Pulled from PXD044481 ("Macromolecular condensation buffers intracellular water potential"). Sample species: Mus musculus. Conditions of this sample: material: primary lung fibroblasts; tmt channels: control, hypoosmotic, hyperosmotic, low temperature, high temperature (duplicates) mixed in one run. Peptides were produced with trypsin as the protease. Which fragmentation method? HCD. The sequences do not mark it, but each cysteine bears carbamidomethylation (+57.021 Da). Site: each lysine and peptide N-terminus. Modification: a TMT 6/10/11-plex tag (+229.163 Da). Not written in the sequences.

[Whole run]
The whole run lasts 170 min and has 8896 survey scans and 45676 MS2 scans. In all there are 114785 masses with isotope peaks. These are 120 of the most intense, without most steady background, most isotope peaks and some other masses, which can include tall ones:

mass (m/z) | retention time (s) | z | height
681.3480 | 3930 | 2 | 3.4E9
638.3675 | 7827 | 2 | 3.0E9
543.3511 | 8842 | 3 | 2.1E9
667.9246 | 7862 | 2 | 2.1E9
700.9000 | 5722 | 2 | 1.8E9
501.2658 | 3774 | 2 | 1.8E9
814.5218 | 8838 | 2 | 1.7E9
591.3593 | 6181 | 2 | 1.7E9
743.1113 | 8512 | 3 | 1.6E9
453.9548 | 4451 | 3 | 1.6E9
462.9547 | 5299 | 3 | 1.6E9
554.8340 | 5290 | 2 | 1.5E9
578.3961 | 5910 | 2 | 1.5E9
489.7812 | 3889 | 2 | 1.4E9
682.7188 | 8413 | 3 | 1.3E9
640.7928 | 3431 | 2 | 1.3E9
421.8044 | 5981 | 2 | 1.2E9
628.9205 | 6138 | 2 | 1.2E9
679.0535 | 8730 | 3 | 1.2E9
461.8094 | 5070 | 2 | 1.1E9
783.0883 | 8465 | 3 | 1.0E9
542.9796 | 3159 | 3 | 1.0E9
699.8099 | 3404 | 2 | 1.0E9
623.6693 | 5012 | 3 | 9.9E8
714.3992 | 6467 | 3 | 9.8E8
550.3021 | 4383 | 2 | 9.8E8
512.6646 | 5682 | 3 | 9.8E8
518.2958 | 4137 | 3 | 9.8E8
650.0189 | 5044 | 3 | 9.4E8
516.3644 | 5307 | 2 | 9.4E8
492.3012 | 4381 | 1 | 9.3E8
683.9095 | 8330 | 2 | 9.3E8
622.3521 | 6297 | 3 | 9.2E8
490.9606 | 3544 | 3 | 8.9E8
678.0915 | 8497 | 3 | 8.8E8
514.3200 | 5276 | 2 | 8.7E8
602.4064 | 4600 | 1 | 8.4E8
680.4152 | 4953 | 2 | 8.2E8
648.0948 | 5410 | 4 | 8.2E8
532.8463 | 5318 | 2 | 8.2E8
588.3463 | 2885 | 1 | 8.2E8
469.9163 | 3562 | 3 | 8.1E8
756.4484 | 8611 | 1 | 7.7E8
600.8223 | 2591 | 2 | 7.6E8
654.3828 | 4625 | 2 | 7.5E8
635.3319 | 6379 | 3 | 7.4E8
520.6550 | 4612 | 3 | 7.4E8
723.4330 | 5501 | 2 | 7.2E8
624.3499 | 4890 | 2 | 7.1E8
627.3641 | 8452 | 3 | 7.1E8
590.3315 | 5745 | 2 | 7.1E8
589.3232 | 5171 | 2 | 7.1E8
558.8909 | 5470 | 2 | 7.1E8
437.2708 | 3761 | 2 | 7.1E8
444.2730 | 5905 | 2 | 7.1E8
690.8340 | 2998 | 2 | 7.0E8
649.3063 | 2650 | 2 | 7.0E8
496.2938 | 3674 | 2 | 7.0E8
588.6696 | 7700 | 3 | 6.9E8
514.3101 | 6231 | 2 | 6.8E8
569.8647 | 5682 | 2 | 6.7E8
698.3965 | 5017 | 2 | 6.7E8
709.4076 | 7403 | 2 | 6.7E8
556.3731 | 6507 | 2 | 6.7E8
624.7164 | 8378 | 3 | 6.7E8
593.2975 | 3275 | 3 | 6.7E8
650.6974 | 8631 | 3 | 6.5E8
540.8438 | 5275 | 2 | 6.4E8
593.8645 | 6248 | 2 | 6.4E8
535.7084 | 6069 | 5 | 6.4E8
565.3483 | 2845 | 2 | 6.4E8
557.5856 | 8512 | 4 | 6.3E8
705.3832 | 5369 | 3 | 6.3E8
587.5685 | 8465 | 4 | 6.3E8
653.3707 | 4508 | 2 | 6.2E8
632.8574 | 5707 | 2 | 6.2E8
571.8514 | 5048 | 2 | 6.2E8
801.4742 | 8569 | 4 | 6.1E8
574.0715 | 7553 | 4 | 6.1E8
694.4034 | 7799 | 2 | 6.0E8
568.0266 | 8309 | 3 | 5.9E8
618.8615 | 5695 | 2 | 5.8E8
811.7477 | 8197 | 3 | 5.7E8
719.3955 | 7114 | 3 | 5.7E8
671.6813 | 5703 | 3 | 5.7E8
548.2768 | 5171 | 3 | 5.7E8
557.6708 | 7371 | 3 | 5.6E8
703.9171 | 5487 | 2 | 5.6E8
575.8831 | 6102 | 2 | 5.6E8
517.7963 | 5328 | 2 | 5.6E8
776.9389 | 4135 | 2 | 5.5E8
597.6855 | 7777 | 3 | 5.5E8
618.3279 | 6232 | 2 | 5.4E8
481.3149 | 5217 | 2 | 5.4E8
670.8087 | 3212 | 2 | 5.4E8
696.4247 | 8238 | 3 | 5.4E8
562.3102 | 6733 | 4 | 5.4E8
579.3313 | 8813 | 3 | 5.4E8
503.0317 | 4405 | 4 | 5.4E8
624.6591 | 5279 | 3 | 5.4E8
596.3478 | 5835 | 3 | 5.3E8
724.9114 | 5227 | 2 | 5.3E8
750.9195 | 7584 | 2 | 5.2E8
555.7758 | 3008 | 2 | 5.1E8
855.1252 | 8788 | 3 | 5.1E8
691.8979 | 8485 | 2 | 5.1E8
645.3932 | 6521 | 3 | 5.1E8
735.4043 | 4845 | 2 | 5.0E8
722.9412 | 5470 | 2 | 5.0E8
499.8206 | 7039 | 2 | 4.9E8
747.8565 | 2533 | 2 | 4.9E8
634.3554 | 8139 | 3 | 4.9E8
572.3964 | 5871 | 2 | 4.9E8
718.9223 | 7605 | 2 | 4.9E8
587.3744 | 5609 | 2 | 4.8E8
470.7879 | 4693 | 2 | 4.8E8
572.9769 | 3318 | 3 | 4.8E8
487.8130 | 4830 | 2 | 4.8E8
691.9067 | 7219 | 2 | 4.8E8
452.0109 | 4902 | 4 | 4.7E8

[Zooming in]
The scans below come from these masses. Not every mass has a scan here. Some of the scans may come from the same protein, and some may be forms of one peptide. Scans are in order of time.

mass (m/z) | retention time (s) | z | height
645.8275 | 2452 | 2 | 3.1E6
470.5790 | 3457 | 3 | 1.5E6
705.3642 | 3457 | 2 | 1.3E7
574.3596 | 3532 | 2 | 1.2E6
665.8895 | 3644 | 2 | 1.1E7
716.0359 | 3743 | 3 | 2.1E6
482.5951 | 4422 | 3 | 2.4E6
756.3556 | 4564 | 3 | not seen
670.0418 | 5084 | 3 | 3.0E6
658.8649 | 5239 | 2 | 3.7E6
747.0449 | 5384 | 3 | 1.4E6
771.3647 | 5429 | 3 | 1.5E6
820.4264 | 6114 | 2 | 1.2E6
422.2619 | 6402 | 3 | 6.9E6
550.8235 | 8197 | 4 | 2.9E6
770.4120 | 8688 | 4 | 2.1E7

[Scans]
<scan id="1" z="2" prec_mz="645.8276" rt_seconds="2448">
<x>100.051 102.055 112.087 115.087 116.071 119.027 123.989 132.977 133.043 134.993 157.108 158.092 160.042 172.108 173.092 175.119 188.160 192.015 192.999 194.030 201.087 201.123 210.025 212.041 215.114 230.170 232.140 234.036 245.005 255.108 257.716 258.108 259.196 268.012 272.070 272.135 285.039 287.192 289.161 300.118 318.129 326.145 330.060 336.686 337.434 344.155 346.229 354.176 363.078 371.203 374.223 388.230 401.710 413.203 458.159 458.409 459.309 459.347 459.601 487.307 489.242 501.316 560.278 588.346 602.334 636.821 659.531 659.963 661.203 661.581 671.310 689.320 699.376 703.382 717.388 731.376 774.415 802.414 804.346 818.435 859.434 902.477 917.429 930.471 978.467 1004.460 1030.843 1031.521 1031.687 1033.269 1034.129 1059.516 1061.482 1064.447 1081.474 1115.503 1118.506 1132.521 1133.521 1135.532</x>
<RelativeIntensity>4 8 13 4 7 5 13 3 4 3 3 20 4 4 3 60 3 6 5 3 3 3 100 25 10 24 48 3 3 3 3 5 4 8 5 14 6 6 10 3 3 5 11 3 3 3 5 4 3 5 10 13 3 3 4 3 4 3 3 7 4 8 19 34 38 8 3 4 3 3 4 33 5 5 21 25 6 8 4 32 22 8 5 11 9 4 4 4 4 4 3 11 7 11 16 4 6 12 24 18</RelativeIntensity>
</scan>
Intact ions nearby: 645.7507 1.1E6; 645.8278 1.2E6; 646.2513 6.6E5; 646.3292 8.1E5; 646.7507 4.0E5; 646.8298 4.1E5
Proposed sequence: GSLDEAGAEGR
Chance of being right: 99%
Also possible: none close
Fragment assignments:
102.055: imm E
112.087: imm R-NH3
157.108: y1-H2O+
158.092: y1-NH3+
175.119: y1+
215.114: y2-NH3+
230.170: cleaved tag
232.140: y2+
258.108: int EAG
259.196: a1+
287.192: b1+
344.155: y3-NH3+
346.229: a2+
374.223: b2+
459.309: a3+
487.307: b3+
489.242: y5+
560.278: y6+
602.334: b4+
636.821: precursor-H2O++
671.310: y7-H2O+
689.320: y7+
703.382: a5+
731.376: b5+
774.415: a6+
802.414: b6+
804.346: y8+
859.434: b7+
902.477: a8+
917.429: y9+
930.471: b8+
1004.460: y10+
1031.521: a9+
1059.516: b9+

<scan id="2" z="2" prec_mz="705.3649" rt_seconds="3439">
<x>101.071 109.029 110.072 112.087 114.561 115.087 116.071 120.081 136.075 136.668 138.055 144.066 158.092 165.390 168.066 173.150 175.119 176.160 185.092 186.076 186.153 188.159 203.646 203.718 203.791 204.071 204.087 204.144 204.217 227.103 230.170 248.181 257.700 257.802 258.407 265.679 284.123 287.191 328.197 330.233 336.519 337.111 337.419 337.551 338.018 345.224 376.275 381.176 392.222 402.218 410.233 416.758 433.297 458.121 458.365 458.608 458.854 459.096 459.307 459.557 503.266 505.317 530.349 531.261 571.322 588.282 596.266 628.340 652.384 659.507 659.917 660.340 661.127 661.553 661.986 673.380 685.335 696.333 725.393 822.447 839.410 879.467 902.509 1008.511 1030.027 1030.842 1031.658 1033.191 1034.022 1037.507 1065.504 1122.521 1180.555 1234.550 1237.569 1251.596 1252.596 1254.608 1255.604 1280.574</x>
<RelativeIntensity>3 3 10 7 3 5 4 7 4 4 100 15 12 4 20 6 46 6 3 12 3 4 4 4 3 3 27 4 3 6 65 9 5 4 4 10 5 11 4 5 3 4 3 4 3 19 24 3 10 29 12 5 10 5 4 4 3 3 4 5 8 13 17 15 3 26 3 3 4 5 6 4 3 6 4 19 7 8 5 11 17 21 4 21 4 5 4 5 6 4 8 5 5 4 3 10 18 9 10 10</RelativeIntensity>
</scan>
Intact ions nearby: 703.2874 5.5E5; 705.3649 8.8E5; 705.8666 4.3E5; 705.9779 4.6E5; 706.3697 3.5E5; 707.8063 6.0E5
Proposed sequence: GDEGPPGPEGLR
Chance of being right: 99%
Also possible: none close
Fragment assignments:
112.087: imm R-NH3
158.092: y1-NH3+
175.119: y1+
230.170: cleaved tag
284.123: int EGP
287.191: b1+
328.197: y3-NH3+
345.224: y3+
381.176: int EGPP
402.218: b2+
503.266: a3+
531.261: b3+
571.322: y5+
588.282: b4+
628.340: y6+
685.335: b5+
725.393: y7+
822.447: y8+
839.410: b7+
879.467: y9+
1008.511: y10+
1037.507: a9+
1065.504: b9+
1122.521: b10+

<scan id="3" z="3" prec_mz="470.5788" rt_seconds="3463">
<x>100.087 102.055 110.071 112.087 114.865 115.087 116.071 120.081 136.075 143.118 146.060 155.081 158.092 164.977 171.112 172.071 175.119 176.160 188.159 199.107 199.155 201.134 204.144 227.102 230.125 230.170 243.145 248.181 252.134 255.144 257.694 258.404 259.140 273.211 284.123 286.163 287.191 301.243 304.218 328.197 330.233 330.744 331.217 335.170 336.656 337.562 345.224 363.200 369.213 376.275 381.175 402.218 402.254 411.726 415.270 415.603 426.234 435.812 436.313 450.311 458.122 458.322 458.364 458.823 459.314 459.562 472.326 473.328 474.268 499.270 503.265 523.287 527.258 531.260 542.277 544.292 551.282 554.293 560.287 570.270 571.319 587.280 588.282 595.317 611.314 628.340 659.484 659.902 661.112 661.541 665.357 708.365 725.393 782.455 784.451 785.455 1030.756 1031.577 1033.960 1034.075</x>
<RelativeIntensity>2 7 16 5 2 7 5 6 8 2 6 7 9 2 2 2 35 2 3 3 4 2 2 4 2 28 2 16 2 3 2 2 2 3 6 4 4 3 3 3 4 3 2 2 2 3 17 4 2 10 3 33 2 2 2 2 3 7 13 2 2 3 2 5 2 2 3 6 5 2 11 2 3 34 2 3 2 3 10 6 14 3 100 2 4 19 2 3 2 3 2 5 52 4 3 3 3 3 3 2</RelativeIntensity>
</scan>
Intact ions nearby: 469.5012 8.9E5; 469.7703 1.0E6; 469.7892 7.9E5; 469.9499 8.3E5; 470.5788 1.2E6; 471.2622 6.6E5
The same neutral mass as scan 2, at another charge and at about the same time. Shared peaks include scan 2's b2+, b3+, b4+, y1+, y3+, y5+, y6+ and y7+.
Proposed sequence: GDEGPPGPEGLR
Chance of being right: 99%
Also possible: none close
Fragment assignments:
102.055: imm E
112.087: imm R-NH3
143.118: int GL-CO
155.081: int GP
158.092: y1-NH3+
171.112: int GL
175.119: y1+
199.107: int PE-CO
227.102: int PE
230.170: cleaved tag
252.134: int GPP
284.123: int EGP
286.163: y5++
287.191: b1+
328.197: y3-NH3+
345.224: y3+
363.200: y7++
381.175: int EGPP
402.218: b2+
411.726: y8++
474.268: y4+
503.265: a3+
531.260: b3+
551.282: int PGPEGL
554.293: y5-NH3+
560.287: a4+
570.270: b4-H2O+
571.319: y5+
588.282: b4+
611.314: y6-NH3+
628.340: y6+
708.365: y7-NH3+
725.393: y7+

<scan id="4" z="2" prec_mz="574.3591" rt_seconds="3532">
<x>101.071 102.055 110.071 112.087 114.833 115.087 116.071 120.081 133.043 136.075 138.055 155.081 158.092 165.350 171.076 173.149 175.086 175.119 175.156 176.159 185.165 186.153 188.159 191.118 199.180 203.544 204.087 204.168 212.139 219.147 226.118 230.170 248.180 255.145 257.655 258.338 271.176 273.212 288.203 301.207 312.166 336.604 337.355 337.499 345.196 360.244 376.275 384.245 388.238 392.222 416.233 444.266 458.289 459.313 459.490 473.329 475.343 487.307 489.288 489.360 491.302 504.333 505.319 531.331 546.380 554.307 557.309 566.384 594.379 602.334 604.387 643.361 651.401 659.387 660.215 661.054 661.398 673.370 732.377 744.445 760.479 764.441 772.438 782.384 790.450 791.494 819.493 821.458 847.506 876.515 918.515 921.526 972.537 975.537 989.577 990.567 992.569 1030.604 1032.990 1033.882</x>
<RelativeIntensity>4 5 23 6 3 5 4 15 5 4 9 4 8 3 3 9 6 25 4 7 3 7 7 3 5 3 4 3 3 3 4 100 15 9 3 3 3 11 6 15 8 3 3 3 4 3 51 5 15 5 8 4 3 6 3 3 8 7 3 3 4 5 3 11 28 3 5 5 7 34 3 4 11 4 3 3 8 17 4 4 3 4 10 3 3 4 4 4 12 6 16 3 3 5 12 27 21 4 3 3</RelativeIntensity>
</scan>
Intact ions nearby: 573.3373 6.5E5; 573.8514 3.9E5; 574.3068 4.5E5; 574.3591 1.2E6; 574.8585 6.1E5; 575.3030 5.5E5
Proposed sequence: ASVDAVK
Chance of being right: 99%
Also possible: none close
Fragment assignments:
230.170: cleaved tag
273.212: a1+
301.207: b1+
360.244: a2+
376.275: y1+
388.238: b2+
459.313: a3+
475.343: y2+
487.307: b3+
546.380: y3+
602.334: b4+
673.370: b5+
744.445: a6+
760.479: y5+
772.438: b6+
847.506: y6+

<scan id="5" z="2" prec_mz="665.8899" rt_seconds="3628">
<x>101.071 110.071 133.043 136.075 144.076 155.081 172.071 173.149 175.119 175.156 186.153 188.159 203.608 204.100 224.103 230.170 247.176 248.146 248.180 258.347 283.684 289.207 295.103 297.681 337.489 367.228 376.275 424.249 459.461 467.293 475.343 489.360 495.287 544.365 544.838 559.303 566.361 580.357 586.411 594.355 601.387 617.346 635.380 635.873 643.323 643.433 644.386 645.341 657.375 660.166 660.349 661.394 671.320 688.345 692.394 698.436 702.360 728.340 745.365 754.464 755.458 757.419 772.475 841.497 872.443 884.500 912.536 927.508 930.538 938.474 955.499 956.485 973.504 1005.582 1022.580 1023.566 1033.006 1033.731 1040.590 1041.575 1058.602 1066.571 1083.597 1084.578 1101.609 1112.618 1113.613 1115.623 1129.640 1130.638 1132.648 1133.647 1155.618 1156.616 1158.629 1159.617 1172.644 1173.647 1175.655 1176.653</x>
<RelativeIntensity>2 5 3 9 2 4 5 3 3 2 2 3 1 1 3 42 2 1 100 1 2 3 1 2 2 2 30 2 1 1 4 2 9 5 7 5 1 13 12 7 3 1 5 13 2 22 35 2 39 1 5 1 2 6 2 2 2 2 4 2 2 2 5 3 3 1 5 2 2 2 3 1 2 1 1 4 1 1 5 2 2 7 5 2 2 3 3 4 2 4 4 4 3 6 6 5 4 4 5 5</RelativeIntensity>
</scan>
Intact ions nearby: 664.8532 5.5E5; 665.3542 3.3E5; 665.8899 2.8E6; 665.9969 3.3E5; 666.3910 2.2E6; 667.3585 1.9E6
Proposed sequence: GQSGEGPLK
Chance of being right: 65%
Also possible: GQSGEPGLK 5%; anything else 30%
These differ by one swap of neighbours.
Fragment assignments (top candidate):
101.071: imm Q
230.170: cleaved tag
376.275: y1+
489.360: y2+
559.303: b4+
586.411: y3+
643.433: y4+
657.375: precursor-NH3++
660.349: a5+
671.320: b5-NH3+
688.345: b5+
728.340: b6-NH3+
745.365: b6+
754.464: y5-H2O+
772.475: y5+
927.508: a8+
938.474: b8-NH3+
955.499: b8+

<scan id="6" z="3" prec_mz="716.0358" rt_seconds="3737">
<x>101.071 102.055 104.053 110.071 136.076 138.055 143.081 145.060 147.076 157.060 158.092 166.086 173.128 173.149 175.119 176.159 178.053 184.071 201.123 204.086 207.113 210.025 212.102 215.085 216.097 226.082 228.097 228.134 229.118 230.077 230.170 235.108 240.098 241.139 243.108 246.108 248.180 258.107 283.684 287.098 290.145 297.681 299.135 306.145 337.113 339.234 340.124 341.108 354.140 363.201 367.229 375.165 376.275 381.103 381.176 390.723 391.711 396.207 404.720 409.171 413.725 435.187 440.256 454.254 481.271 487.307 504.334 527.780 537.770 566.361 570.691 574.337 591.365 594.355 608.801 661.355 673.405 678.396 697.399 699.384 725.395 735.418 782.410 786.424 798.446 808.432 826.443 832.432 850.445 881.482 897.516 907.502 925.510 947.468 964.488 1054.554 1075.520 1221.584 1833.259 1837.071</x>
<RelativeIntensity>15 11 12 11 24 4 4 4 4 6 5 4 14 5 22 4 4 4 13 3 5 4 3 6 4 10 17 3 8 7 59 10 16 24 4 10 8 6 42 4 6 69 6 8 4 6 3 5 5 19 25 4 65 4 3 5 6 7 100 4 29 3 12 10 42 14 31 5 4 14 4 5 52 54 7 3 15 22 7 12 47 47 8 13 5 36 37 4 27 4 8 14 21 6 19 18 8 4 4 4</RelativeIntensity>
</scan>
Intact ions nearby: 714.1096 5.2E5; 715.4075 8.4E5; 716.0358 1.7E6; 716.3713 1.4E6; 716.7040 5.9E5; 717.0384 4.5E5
Proposed sequence: HNLMTVEQNN[Deamidated]GSSQK
Chance of being right: 99%
Also possible: none close
Fragment assignments:
101.071: imm Q
102.055: imm E
104.053: imm M
110.071: imm H
145.060: int GS
173.128: int TV-CO
201.123: int TV
216.097: int SQ
228.134: int NL
229.118: int VE
230.077: int NN[Deamidated]
230.170: cleaved tag
240.098: int EQ-H2O
241.139: b2++
243.108: int QN
258.107: int EQ
287.098: int NN[Deamidated]G
297.681: b3++
339.234: a1+
363.201: b4++
367.229: b1+
376.275: y1+
404.720: b5-H2O++
413.725: b5++
454.254: b6-H2O++
481.271: b2+
487.307: y2-NH3+
504.334: y2+
527.780: b7++
537.770: y8-H2O++
566.361: a3+
574.337: y3-NH3+
591.365: y3+
594.355: b3+
678.396: y4+
697.399: a4+
725.395: b4+
735.418: y5+
798.446: a5+
808.432: b5-H2O+
826.443: b5+
832.432: y6-H2O+
850.445: y6+
897.516: a6+
907.502: b6-H2O+
925.510: b6+
947.468: y7-NH3+
964.488: y7+
1054.554: b7+
1075.520: y8-NH3+
1221.584: y9+

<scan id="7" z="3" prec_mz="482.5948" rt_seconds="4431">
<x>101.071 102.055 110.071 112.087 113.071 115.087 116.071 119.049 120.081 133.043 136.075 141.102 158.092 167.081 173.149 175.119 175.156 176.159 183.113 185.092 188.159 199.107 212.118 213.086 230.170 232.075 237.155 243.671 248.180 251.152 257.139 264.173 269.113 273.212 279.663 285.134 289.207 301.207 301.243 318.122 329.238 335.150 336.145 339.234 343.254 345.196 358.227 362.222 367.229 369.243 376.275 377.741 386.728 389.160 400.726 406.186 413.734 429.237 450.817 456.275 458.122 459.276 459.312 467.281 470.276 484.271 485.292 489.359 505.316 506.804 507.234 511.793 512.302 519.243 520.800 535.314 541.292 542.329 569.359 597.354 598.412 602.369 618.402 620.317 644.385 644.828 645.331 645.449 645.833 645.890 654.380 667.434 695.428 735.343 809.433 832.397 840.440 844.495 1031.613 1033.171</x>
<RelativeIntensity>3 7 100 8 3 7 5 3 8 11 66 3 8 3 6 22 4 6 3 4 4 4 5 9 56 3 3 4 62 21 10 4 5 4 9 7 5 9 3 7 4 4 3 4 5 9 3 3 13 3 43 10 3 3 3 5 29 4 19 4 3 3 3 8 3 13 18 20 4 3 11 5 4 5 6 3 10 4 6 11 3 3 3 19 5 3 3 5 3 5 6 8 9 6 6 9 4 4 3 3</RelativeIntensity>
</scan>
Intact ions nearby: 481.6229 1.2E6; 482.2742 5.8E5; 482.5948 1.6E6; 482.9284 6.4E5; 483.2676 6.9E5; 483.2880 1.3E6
Proposed sequence: DRLPDLTACR
Chance of being right: 99%
Also possible: none close
Fragment assignments:
112.087: imm R-NH3
133.043: imm C(cam)
158.092: y1-NH3+
175.119: y1+
230.170: cleaved tag
251.152: b2++
318.122: y2-NH3+
335.150: y2+
345.196: b1+
389.160: y3-NH3+
406.186: y3+
413.734: b5++
470.276: b6++
484.271: b2-NH3+
507.234: y4+
511.793: b7-H2O++
520.800: b7++
597.354: b3-NH3+
620.317: y5+
735.343: y6+
809.433: b5-NH3+
832.397: y7+

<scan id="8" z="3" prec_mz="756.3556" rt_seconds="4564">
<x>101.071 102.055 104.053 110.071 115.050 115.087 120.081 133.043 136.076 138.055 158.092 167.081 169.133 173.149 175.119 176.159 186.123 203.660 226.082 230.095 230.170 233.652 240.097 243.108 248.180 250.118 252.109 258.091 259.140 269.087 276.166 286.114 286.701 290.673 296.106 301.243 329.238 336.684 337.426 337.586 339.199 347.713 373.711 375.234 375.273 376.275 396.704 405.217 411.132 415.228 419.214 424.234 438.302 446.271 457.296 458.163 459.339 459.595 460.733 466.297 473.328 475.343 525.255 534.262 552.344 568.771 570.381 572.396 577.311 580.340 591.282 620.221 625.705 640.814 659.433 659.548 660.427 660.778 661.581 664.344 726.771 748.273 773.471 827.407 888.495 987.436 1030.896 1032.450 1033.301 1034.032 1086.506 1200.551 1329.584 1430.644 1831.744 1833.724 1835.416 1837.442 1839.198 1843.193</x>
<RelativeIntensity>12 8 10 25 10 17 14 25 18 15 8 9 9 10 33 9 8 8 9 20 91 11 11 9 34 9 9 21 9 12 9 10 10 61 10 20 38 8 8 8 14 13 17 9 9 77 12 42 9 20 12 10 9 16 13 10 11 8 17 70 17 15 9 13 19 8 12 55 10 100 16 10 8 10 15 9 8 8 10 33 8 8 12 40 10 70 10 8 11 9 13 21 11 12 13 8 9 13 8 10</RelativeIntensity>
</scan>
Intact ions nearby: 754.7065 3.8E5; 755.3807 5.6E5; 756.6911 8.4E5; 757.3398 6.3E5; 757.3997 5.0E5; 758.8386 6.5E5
Proposed sequence: VHNPCTENVCYSMAVTR
Chance of being right: 99%
Also possible: none close
Fragment assignments:
102.055: imm E
104.053: imm M
110.071: imm H
133.043: imm C(cam)
136.076: imm Y
158.092: y1-NH3+
175.119: y1+
230.095: int PC-CO
230.170: cleaved tag
233.652: b2++
252.109: int HN
258.091: int PC
259.140: y2-NH3+
276.166: y2+
290.673: b3++
301.243: a1+
329.238: b1+
339.199: b4++
375.234: y3+
411.132: int CYS
419.214: b5++
438.302: a2+
446.271: y4+
460.733: b6-H2O++
466.297: b2+
525.255: b7-H2O++
534.262: b7++
552.344: a3+
577.311: y5+
580.340: b3+
591.282: b8++
640.814: b9++
664.344: y6+
827.407: y7+
987.436: y8+
1086.506: y9+
1200.551: y10+
1329.584: y11+
1430.644: y12+

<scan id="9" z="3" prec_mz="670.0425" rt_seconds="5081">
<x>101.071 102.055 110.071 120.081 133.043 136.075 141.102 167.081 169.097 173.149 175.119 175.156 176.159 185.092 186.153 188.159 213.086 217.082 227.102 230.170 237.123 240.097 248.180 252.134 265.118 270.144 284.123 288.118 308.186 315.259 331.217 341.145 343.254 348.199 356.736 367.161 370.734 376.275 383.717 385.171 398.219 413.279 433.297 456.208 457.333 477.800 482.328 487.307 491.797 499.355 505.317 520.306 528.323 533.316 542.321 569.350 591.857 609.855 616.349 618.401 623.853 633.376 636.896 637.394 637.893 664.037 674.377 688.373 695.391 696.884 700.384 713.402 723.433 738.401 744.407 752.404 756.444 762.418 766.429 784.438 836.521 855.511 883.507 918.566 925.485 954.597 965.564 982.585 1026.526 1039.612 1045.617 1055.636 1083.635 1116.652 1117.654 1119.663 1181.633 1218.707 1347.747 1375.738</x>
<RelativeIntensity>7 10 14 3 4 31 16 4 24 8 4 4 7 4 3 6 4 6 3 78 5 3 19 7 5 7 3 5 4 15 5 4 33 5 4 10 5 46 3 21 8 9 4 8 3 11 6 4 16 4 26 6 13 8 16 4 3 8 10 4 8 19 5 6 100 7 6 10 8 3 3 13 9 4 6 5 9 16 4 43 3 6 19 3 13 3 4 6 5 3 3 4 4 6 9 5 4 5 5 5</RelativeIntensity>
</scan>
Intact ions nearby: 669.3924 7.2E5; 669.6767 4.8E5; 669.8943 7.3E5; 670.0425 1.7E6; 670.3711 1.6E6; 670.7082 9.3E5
Proposed sequence: LRPGSIETYEQEK
Chance of being right: 99%
Also possible: none close
Fragment assignments:
101.071: imm Q
102.055: imm E
136.075: imm Y
230.170: cleaved tag
308.186: y3-H2O++
315.259: a1+
343.254: b1+
370.734: b5++
376.275: y1+
482.328: b2-NH3+
487.307: y2-H2O+
491.797: b7++
499.355: b2+
505.317: y2+
533.316: b8-H2O++
542.321: b8++
616.349: y3-NH3+
623.853: b9++
633.376: y3+
664.037: precursor-H2O+++
688.373: b10++
723.433: b5-NH3+
744.407: y4-H2O+
752.404: b11++
762.418: y4+
836.521: b6-NH3+
925.485: y5+
954.597: a7+
965.564: b7-NH3+
982.585: b7+
1026.526: y6+
1055.636: a8+
1083.635: b8+
1347.747: a10+
1375.738: b10+

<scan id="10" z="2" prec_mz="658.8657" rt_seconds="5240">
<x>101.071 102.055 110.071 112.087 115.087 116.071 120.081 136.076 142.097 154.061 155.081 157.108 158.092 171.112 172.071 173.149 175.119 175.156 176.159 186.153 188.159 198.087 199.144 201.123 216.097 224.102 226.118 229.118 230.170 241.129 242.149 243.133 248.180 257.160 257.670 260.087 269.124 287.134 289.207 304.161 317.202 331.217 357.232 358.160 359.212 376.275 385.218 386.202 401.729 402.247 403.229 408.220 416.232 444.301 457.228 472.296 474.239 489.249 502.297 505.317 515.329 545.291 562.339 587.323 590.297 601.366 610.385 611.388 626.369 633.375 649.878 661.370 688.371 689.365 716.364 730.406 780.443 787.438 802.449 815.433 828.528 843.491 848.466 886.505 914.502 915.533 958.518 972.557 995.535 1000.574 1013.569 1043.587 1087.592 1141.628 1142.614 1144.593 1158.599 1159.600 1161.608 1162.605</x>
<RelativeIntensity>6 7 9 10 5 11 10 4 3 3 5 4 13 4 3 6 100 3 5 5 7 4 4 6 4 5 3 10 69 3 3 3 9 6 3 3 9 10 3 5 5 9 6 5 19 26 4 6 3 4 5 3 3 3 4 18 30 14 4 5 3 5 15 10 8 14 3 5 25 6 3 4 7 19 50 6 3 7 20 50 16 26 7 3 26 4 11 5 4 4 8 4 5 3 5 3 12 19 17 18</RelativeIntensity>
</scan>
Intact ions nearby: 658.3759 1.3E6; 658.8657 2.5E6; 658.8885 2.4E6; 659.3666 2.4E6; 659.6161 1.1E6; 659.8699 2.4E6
Proposed sequence: EDLEVVVER
Chance of being right: 99%
Also possible: none close
Fragment assignments:
102.055: imm E
112.087: imm R-NH3
157.108: y1-H2O+
158.092: y1-NH3+
175.119: y1+
199.144: int VV
201.123: int DL-CO
229.118: int DL
230.170: cleaved tag
243.133: int LE
287.134: y2-NH3+
304.161: y2+
331.217: a1+
358.160: int DLE
359.212: b1+
385.218: y3-H2O+
386.202: y3-NH3+
403.229: y3+
457.228: int DLEV
474.239: b2+
502.297: y4+
587.323: b3+
601.366: y5+
688.371: a4+
716.364: b4+
730.406: y6+
787.438: a5+
815.433: b5+
843.491: y7+
886.505: a6+
914.502: b6+
958.518: y8+
1013.569: b7+
1142.614: b8+
Looks chimeric with: SGDTVLIGAVR/2 at m/z 658.89, with y4+ 402.247, b3+ 489.249, y5+ 515.329, b4+ 590.297, b5+ 689.365, b6+ 802.449, y8+ 828.528, b7+ 915.533, b8+ 972.557, y10+ 1000.574, b9+ 1043.587

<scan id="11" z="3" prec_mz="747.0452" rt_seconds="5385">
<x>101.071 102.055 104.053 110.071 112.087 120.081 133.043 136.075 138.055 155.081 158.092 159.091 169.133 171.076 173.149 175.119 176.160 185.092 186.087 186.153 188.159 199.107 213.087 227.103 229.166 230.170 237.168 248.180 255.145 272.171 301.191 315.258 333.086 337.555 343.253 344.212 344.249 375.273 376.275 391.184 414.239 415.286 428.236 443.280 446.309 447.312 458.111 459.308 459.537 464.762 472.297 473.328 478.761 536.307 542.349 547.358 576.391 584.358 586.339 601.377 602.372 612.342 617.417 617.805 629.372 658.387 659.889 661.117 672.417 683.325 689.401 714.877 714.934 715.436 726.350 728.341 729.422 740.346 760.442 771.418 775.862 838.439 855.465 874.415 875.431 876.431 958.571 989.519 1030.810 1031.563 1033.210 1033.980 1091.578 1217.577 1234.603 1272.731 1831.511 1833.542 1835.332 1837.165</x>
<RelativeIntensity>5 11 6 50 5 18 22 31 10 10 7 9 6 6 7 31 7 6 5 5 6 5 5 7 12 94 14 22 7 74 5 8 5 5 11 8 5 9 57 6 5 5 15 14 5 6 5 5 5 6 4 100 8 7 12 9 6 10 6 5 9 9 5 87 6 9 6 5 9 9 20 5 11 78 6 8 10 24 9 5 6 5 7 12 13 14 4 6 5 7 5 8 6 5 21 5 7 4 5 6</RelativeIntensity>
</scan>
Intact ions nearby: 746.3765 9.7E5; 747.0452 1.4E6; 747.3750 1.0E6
Proposed sequence: RGWPETYDMNASEPK
Chance of being right: 99%
Also possible: none close
Fragment assignments:
102.055: imm E
104.053: imm M
112.087: imm R-NH3
136.075: imm Y
159.091: imm W
230.170: cleaved tag
237.168: y2++
376.275: y1+
428.236: b5++
473.328: y2+
478.761: b6++
584.358: y3-H2O+
601.377: a3+
602.372: y3+
612.342: b3-NH3+
617.805: b8++
629.372: b3+
683.325: b9++
689.401: y4+
740.346: b10++
760.442: y5+
775.862: b11++
838.439: b5-NH3+
855.465: b5+
1217.577: b8-NH3+
1234.603: b8+

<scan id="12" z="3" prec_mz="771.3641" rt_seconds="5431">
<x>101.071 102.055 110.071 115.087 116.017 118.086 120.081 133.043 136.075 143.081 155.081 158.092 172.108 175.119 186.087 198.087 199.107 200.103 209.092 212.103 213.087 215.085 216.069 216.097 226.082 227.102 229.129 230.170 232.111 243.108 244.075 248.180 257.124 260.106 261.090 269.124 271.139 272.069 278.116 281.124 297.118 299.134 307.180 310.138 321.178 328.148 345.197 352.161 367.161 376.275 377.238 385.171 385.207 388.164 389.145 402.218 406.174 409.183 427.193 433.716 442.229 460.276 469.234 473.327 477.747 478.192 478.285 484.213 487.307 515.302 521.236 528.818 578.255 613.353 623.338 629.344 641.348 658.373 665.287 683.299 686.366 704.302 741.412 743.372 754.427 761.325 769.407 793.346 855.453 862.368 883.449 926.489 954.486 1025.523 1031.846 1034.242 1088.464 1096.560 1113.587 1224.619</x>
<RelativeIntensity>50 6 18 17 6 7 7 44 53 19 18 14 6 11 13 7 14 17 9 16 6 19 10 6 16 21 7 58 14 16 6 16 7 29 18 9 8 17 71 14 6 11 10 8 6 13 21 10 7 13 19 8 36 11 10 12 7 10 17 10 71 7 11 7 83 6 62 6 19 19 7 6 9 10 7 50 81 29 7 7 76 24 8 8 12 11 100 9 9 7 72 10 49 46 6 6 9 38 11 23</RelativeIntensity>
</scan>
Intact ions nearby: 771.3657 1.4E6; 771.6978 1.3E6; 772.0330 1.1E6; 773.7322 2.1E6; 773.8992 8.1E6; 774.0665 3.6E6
Proposed sequence: FTYQNAAAQPETGPGGSQCV
Chance of being right: 99%
Also possible: none close
Fragment assignments:
101.071: imm Q
102.055: imm E
118.086: y1+
120.081: imm F
133.043: imm C(cam)
136.075: imm Y
212.103: int GPG
230.170: cleaved tag
257.124: int NAA
260.106: y2-H2O+
269.124: int GPGG
271.139: int AAQ
278.116: y2+
299.134: int PGGS
310.138: int PET-H2O
328.148: int PET
377.238: b1+
385.171: int PETG
388.164: y3-H2O+
389.145: y3-NH3+
406.174: y3+
427.193: int PGGSQ
460.276: b2-H2O+
478.285: b2+
613.353: a3+
623.338: b3-H2O+
641.348: b3+
704.302: y7+
741.412: a4+
761.325: y8+
769.407: b4+
855.453: a5+
862.368: y9+
883.449: b5+
926.489: a6+
954.486: b6+
1025.523: b7+
1088.464: y11+
1096.560: b8+
1224.619: b9+

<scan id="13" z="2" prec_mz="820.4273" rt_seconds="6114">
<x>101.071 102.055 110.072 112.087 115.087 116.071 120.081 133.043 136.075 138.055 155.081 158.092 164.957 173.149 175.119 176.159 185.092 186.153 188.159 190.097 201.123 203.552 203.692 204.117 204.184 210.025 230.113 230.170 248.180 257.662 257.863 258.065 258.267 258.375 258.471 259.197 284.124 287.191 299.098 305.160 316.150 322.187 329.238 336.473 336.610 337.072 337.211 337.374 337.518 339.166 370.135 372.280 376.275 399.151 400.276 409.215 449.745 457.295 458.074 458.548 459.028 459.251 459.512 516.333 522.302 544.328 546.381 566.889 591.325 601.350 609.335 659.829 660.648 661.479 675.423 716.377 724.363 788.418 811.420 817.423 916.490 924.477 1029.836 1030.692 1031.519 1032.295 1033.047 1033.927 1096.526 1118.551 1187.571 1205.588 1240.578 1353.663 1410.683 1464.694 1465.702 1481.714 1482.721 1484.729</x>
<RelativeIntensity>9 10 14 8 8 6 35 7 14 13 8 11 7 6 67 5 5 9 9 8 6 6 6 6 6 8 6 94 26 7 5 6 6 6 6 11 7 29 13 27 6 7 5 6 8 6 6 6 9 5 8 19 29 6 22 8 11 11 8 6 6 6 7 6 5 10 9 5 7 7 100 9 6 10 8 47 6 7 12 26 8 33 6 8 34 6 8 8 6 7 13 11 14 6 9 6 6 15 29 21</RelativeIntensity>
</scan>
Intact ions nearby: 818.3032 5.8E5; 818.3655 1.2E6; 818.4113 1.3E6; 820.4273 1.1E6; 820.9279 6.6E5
Proposed sequence: GLGSGDTVDSSIFR
Chance of being right: 99%
Also possible: none close
Fragment assignments:
112.087: imm R-NH3
120.081: imm F
158.092: y1-NH3+
175.119: y1+
201.123: int TV
230.170: cleaved tag
259.197: a1+
287.191: b1+
305.160: y2-NH3+
316.150: int DTV
322.187: y2+
372.280: a2+
400.276: b2+
457.295: b3+
516.333: a4+
522.302: y4+
544.328: b4+
591.325: y5-H2O+
601.350: b5+
609.335: y5+
716.377: b6+
724.363: y6+
811.420: precursor-H2O++
817.423: b7+
916.490: b8+
924.477: y8+
1031.519: b9+
1096.526: y10+
1118.551: b10+
1187.571: b11-H2O+
1205.588: b11+
1240.578: y12+
1353.663: y13+

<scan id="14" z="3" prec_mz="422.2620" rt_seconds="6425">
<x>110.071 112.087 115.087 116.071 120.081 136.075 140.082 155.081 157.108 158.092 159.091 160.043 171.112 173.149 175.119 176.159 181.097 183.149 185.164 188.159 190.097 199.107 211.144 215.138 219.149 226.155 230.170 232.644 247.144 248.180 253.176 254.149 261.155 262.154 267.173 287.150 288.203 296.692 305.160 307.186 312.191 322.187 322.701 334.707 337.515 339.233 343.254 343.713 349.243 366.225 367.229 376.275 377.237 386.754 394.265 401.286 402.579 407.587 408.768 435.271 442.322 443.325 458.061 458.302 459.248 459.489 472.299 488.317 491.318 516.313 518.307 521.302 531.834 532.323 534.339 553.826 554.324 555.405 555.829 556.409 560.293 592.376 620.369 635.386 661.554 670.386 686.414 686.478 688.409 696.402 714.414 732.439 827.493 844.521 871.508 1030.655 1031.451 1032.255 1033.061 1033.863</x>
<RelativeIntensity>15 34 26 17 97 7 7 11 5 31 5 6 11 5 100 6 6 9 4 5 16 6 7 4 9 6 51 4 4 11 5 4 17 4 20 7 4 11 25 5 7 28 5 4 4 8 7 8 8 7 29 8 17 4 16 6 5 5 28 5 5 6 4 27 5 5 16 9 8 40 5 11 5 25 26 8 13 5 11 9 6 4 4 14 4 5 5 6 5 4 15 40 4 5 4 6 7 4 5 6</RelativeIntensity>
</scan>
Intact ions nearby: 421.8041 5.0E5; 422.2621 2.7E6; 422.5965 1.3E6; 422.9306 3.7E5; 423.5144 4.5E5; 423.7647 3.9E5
Proposed sequence: HPGVLPLFR
Chance of being right: 98%
Also possible: none close
Fragment assignments:
110.071: imm H
112.087: imm R-NH3
120.081: imm F
157.108: y1-H2O+
158.092: y1-NH3+
175.119: y1+
230.170: cleaved tag
232.644: b2++
254.149: int PGV
261.155: b3++
305.160: y2-NH3+
322.187: y2+
339.233: a1+
367.229: b1+
435.271: y3+
472.299: b7++
521.302: b3+
532.323: y4+
592.376: a4+
620.369: b4+
Looks chimeric with: FRPTLVFR/3 at m/z 422.26, with y4+ 534.339, y5+ 635.386, y6+ 732.439, b5+ 844.521

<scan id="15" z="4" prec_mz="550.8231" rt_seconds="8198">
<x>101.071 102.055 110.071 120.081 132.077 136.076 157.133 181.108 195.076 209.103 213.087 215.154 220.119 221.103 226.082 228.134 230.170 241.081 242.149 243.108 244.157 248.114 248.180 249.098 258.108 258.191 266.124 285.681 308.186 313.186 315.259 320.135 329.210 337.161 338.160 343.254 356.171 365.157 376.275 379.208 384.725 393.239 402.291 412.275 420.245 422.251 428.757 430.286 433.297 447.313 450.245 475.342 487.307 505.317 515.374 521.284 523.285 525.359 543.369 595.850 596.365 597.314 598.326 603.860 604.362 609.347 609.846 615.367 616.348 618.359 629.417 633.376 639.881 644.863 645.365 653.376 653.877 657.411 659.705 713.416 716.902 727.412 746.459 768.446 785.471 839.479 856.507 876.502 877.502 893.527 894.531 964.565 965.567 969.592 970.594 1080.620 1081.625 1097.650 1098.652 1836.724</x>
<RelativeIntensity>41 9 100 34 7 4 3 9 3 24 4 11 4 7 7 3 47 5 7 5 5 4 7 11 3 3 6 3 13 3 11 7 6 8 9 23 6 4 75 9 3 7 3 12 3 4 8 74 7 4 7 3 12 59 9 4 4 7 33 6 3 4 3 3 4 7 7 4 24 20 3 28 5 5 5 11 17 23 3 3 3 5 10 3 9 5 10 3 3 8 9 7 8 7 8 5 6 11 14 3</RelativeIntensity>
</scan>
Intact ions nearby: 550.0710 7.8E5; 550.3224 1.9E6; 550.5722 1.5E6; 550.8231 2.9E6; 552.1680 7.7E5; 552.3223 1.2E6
Proposed sequence: ISINQALQHAFIQEK selected as M+2
Chance of being right: 98%
Also possible: none close
Fragment assignments:
101.071: imm Q
102.055: imm E
110.071: imm H
120.081: imm F
181.108: int HA-CO
209.103: int HA
228.134: int IN
230.170: cleaved tag
242.149: int LQ
243.108: int NQ
244.157: y2-H2O++
258.108: int QE
266.124: int QH
308.186: y3-H2O++
313.186: int QAL
315.259: a1+
337.161: int QHA
343.254: b1+
356.171: int HAF
376.275: y1+
379.208: int LQH
402.291: a2+
412.275: b2-H2O+
430.286: b2+
450.245: int ALQH
487.307: y2-H2O+
505.317: y2+
515.374: a3+
525.359: b3-H2O+
543.369: b3+
609.347: b9-NH3++
609.846: b9-NH3++ M+1
615.367: y3-H2O+
616.348: y3-NH3+
629.417: a4+
633.376: y3+
644.863: b10-NH3++
645.365: b10-NH3++ M+1
653.376: b10++
653.877: b10++ M+1
657.411: b4+
746.459: y4+
768.446: b5-NH3+
785.471: b5+
839.479: b6-NH3+
856.507: b6+
876.502: y5-NH3+
877.502: y5-NH3+ M+1
893.527: y5+
894.531: y5+ M+1
964.565: y6+
965.567: y6+ M+1
969.592: b7+
970.594: b7+ M+1
1080.620: b8-NH3+
1081.625: b8-NH3+ M+1
1097.650: b8+
1098.652: b8+ M+1

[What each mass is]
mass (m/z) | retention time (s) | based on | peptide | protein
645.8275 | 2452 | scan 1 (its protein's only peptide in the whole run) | GSLDEAGAEGR | Dennd6a (rests on one peptide)
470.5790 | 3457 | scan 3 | GDEGPPGPEGLR | Col6a1
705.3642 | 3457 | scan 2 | GDEGPPGPEGLR | Col6a1
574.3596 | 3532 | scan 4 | ASVDAVK | Col6a1
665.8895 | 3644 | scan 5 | GQSGEGPLK (uncertain) | -
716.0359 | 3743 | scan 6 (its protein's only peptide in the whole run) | HNLMTVEQNN[Deamidated]GSSQK | Prp4k (rests on one peptide)
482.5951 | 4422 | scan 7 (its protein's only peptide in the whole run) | DRLPDLTACR | Stx2 (rests on one peptide)
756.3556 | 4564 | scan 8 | VHNPCTENVCYSMAVTR | Sipa1l3
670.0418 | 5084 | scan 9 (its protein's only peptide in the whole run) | LRPGSIETYEQEK | Dusp23 (rests on one peptide)
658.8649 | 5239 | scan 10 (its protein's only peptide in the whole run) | EDLEVVVER | Tnfaip2 (rests on one peptide)
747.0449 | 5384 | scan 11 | RGWPETYDMNASEPK | Sipa1l3
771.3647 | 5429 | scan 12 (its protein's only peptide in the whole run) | FTYQNAAAQPETGPGGSQCV | Tnfrsf10b (rests on one peptide)
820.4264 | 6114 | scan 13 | GLGSGDTVDSSIFR | Sipa1l3
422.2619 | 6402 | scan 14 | HPGVLPLFR | Sipa1l3
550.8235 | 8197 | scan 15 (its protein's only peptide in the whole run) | ISINQALQHAFIQEK selected as M+2 | Prp4k (rests on one peptide)
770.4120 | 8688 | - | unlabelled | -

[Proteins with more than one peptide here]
- Scans 2, 3 and 4: 2 peptides of Collagen alpha-1(VI) chain (Col6a1, Q04857). These scans cover residues 114-120 and 478-489 of its 1025 residues.
- Scans 6 and 15: 2 peptides of Serine/threonine-protein kinase PRP4 homolog (Prp4k, Q61136). These scans cover residues 611-625 and 992-1006 of its 1007 residues.
- Scans 8, 11, 13 and 14: 4 peptides of Signal-induced proliferation-associated 1-like protein 3 (Sipa1l3, G3X9J0). These scans cover residues 186-194, 283-296, 747-763 and 1042-1056 of its 1776 residues.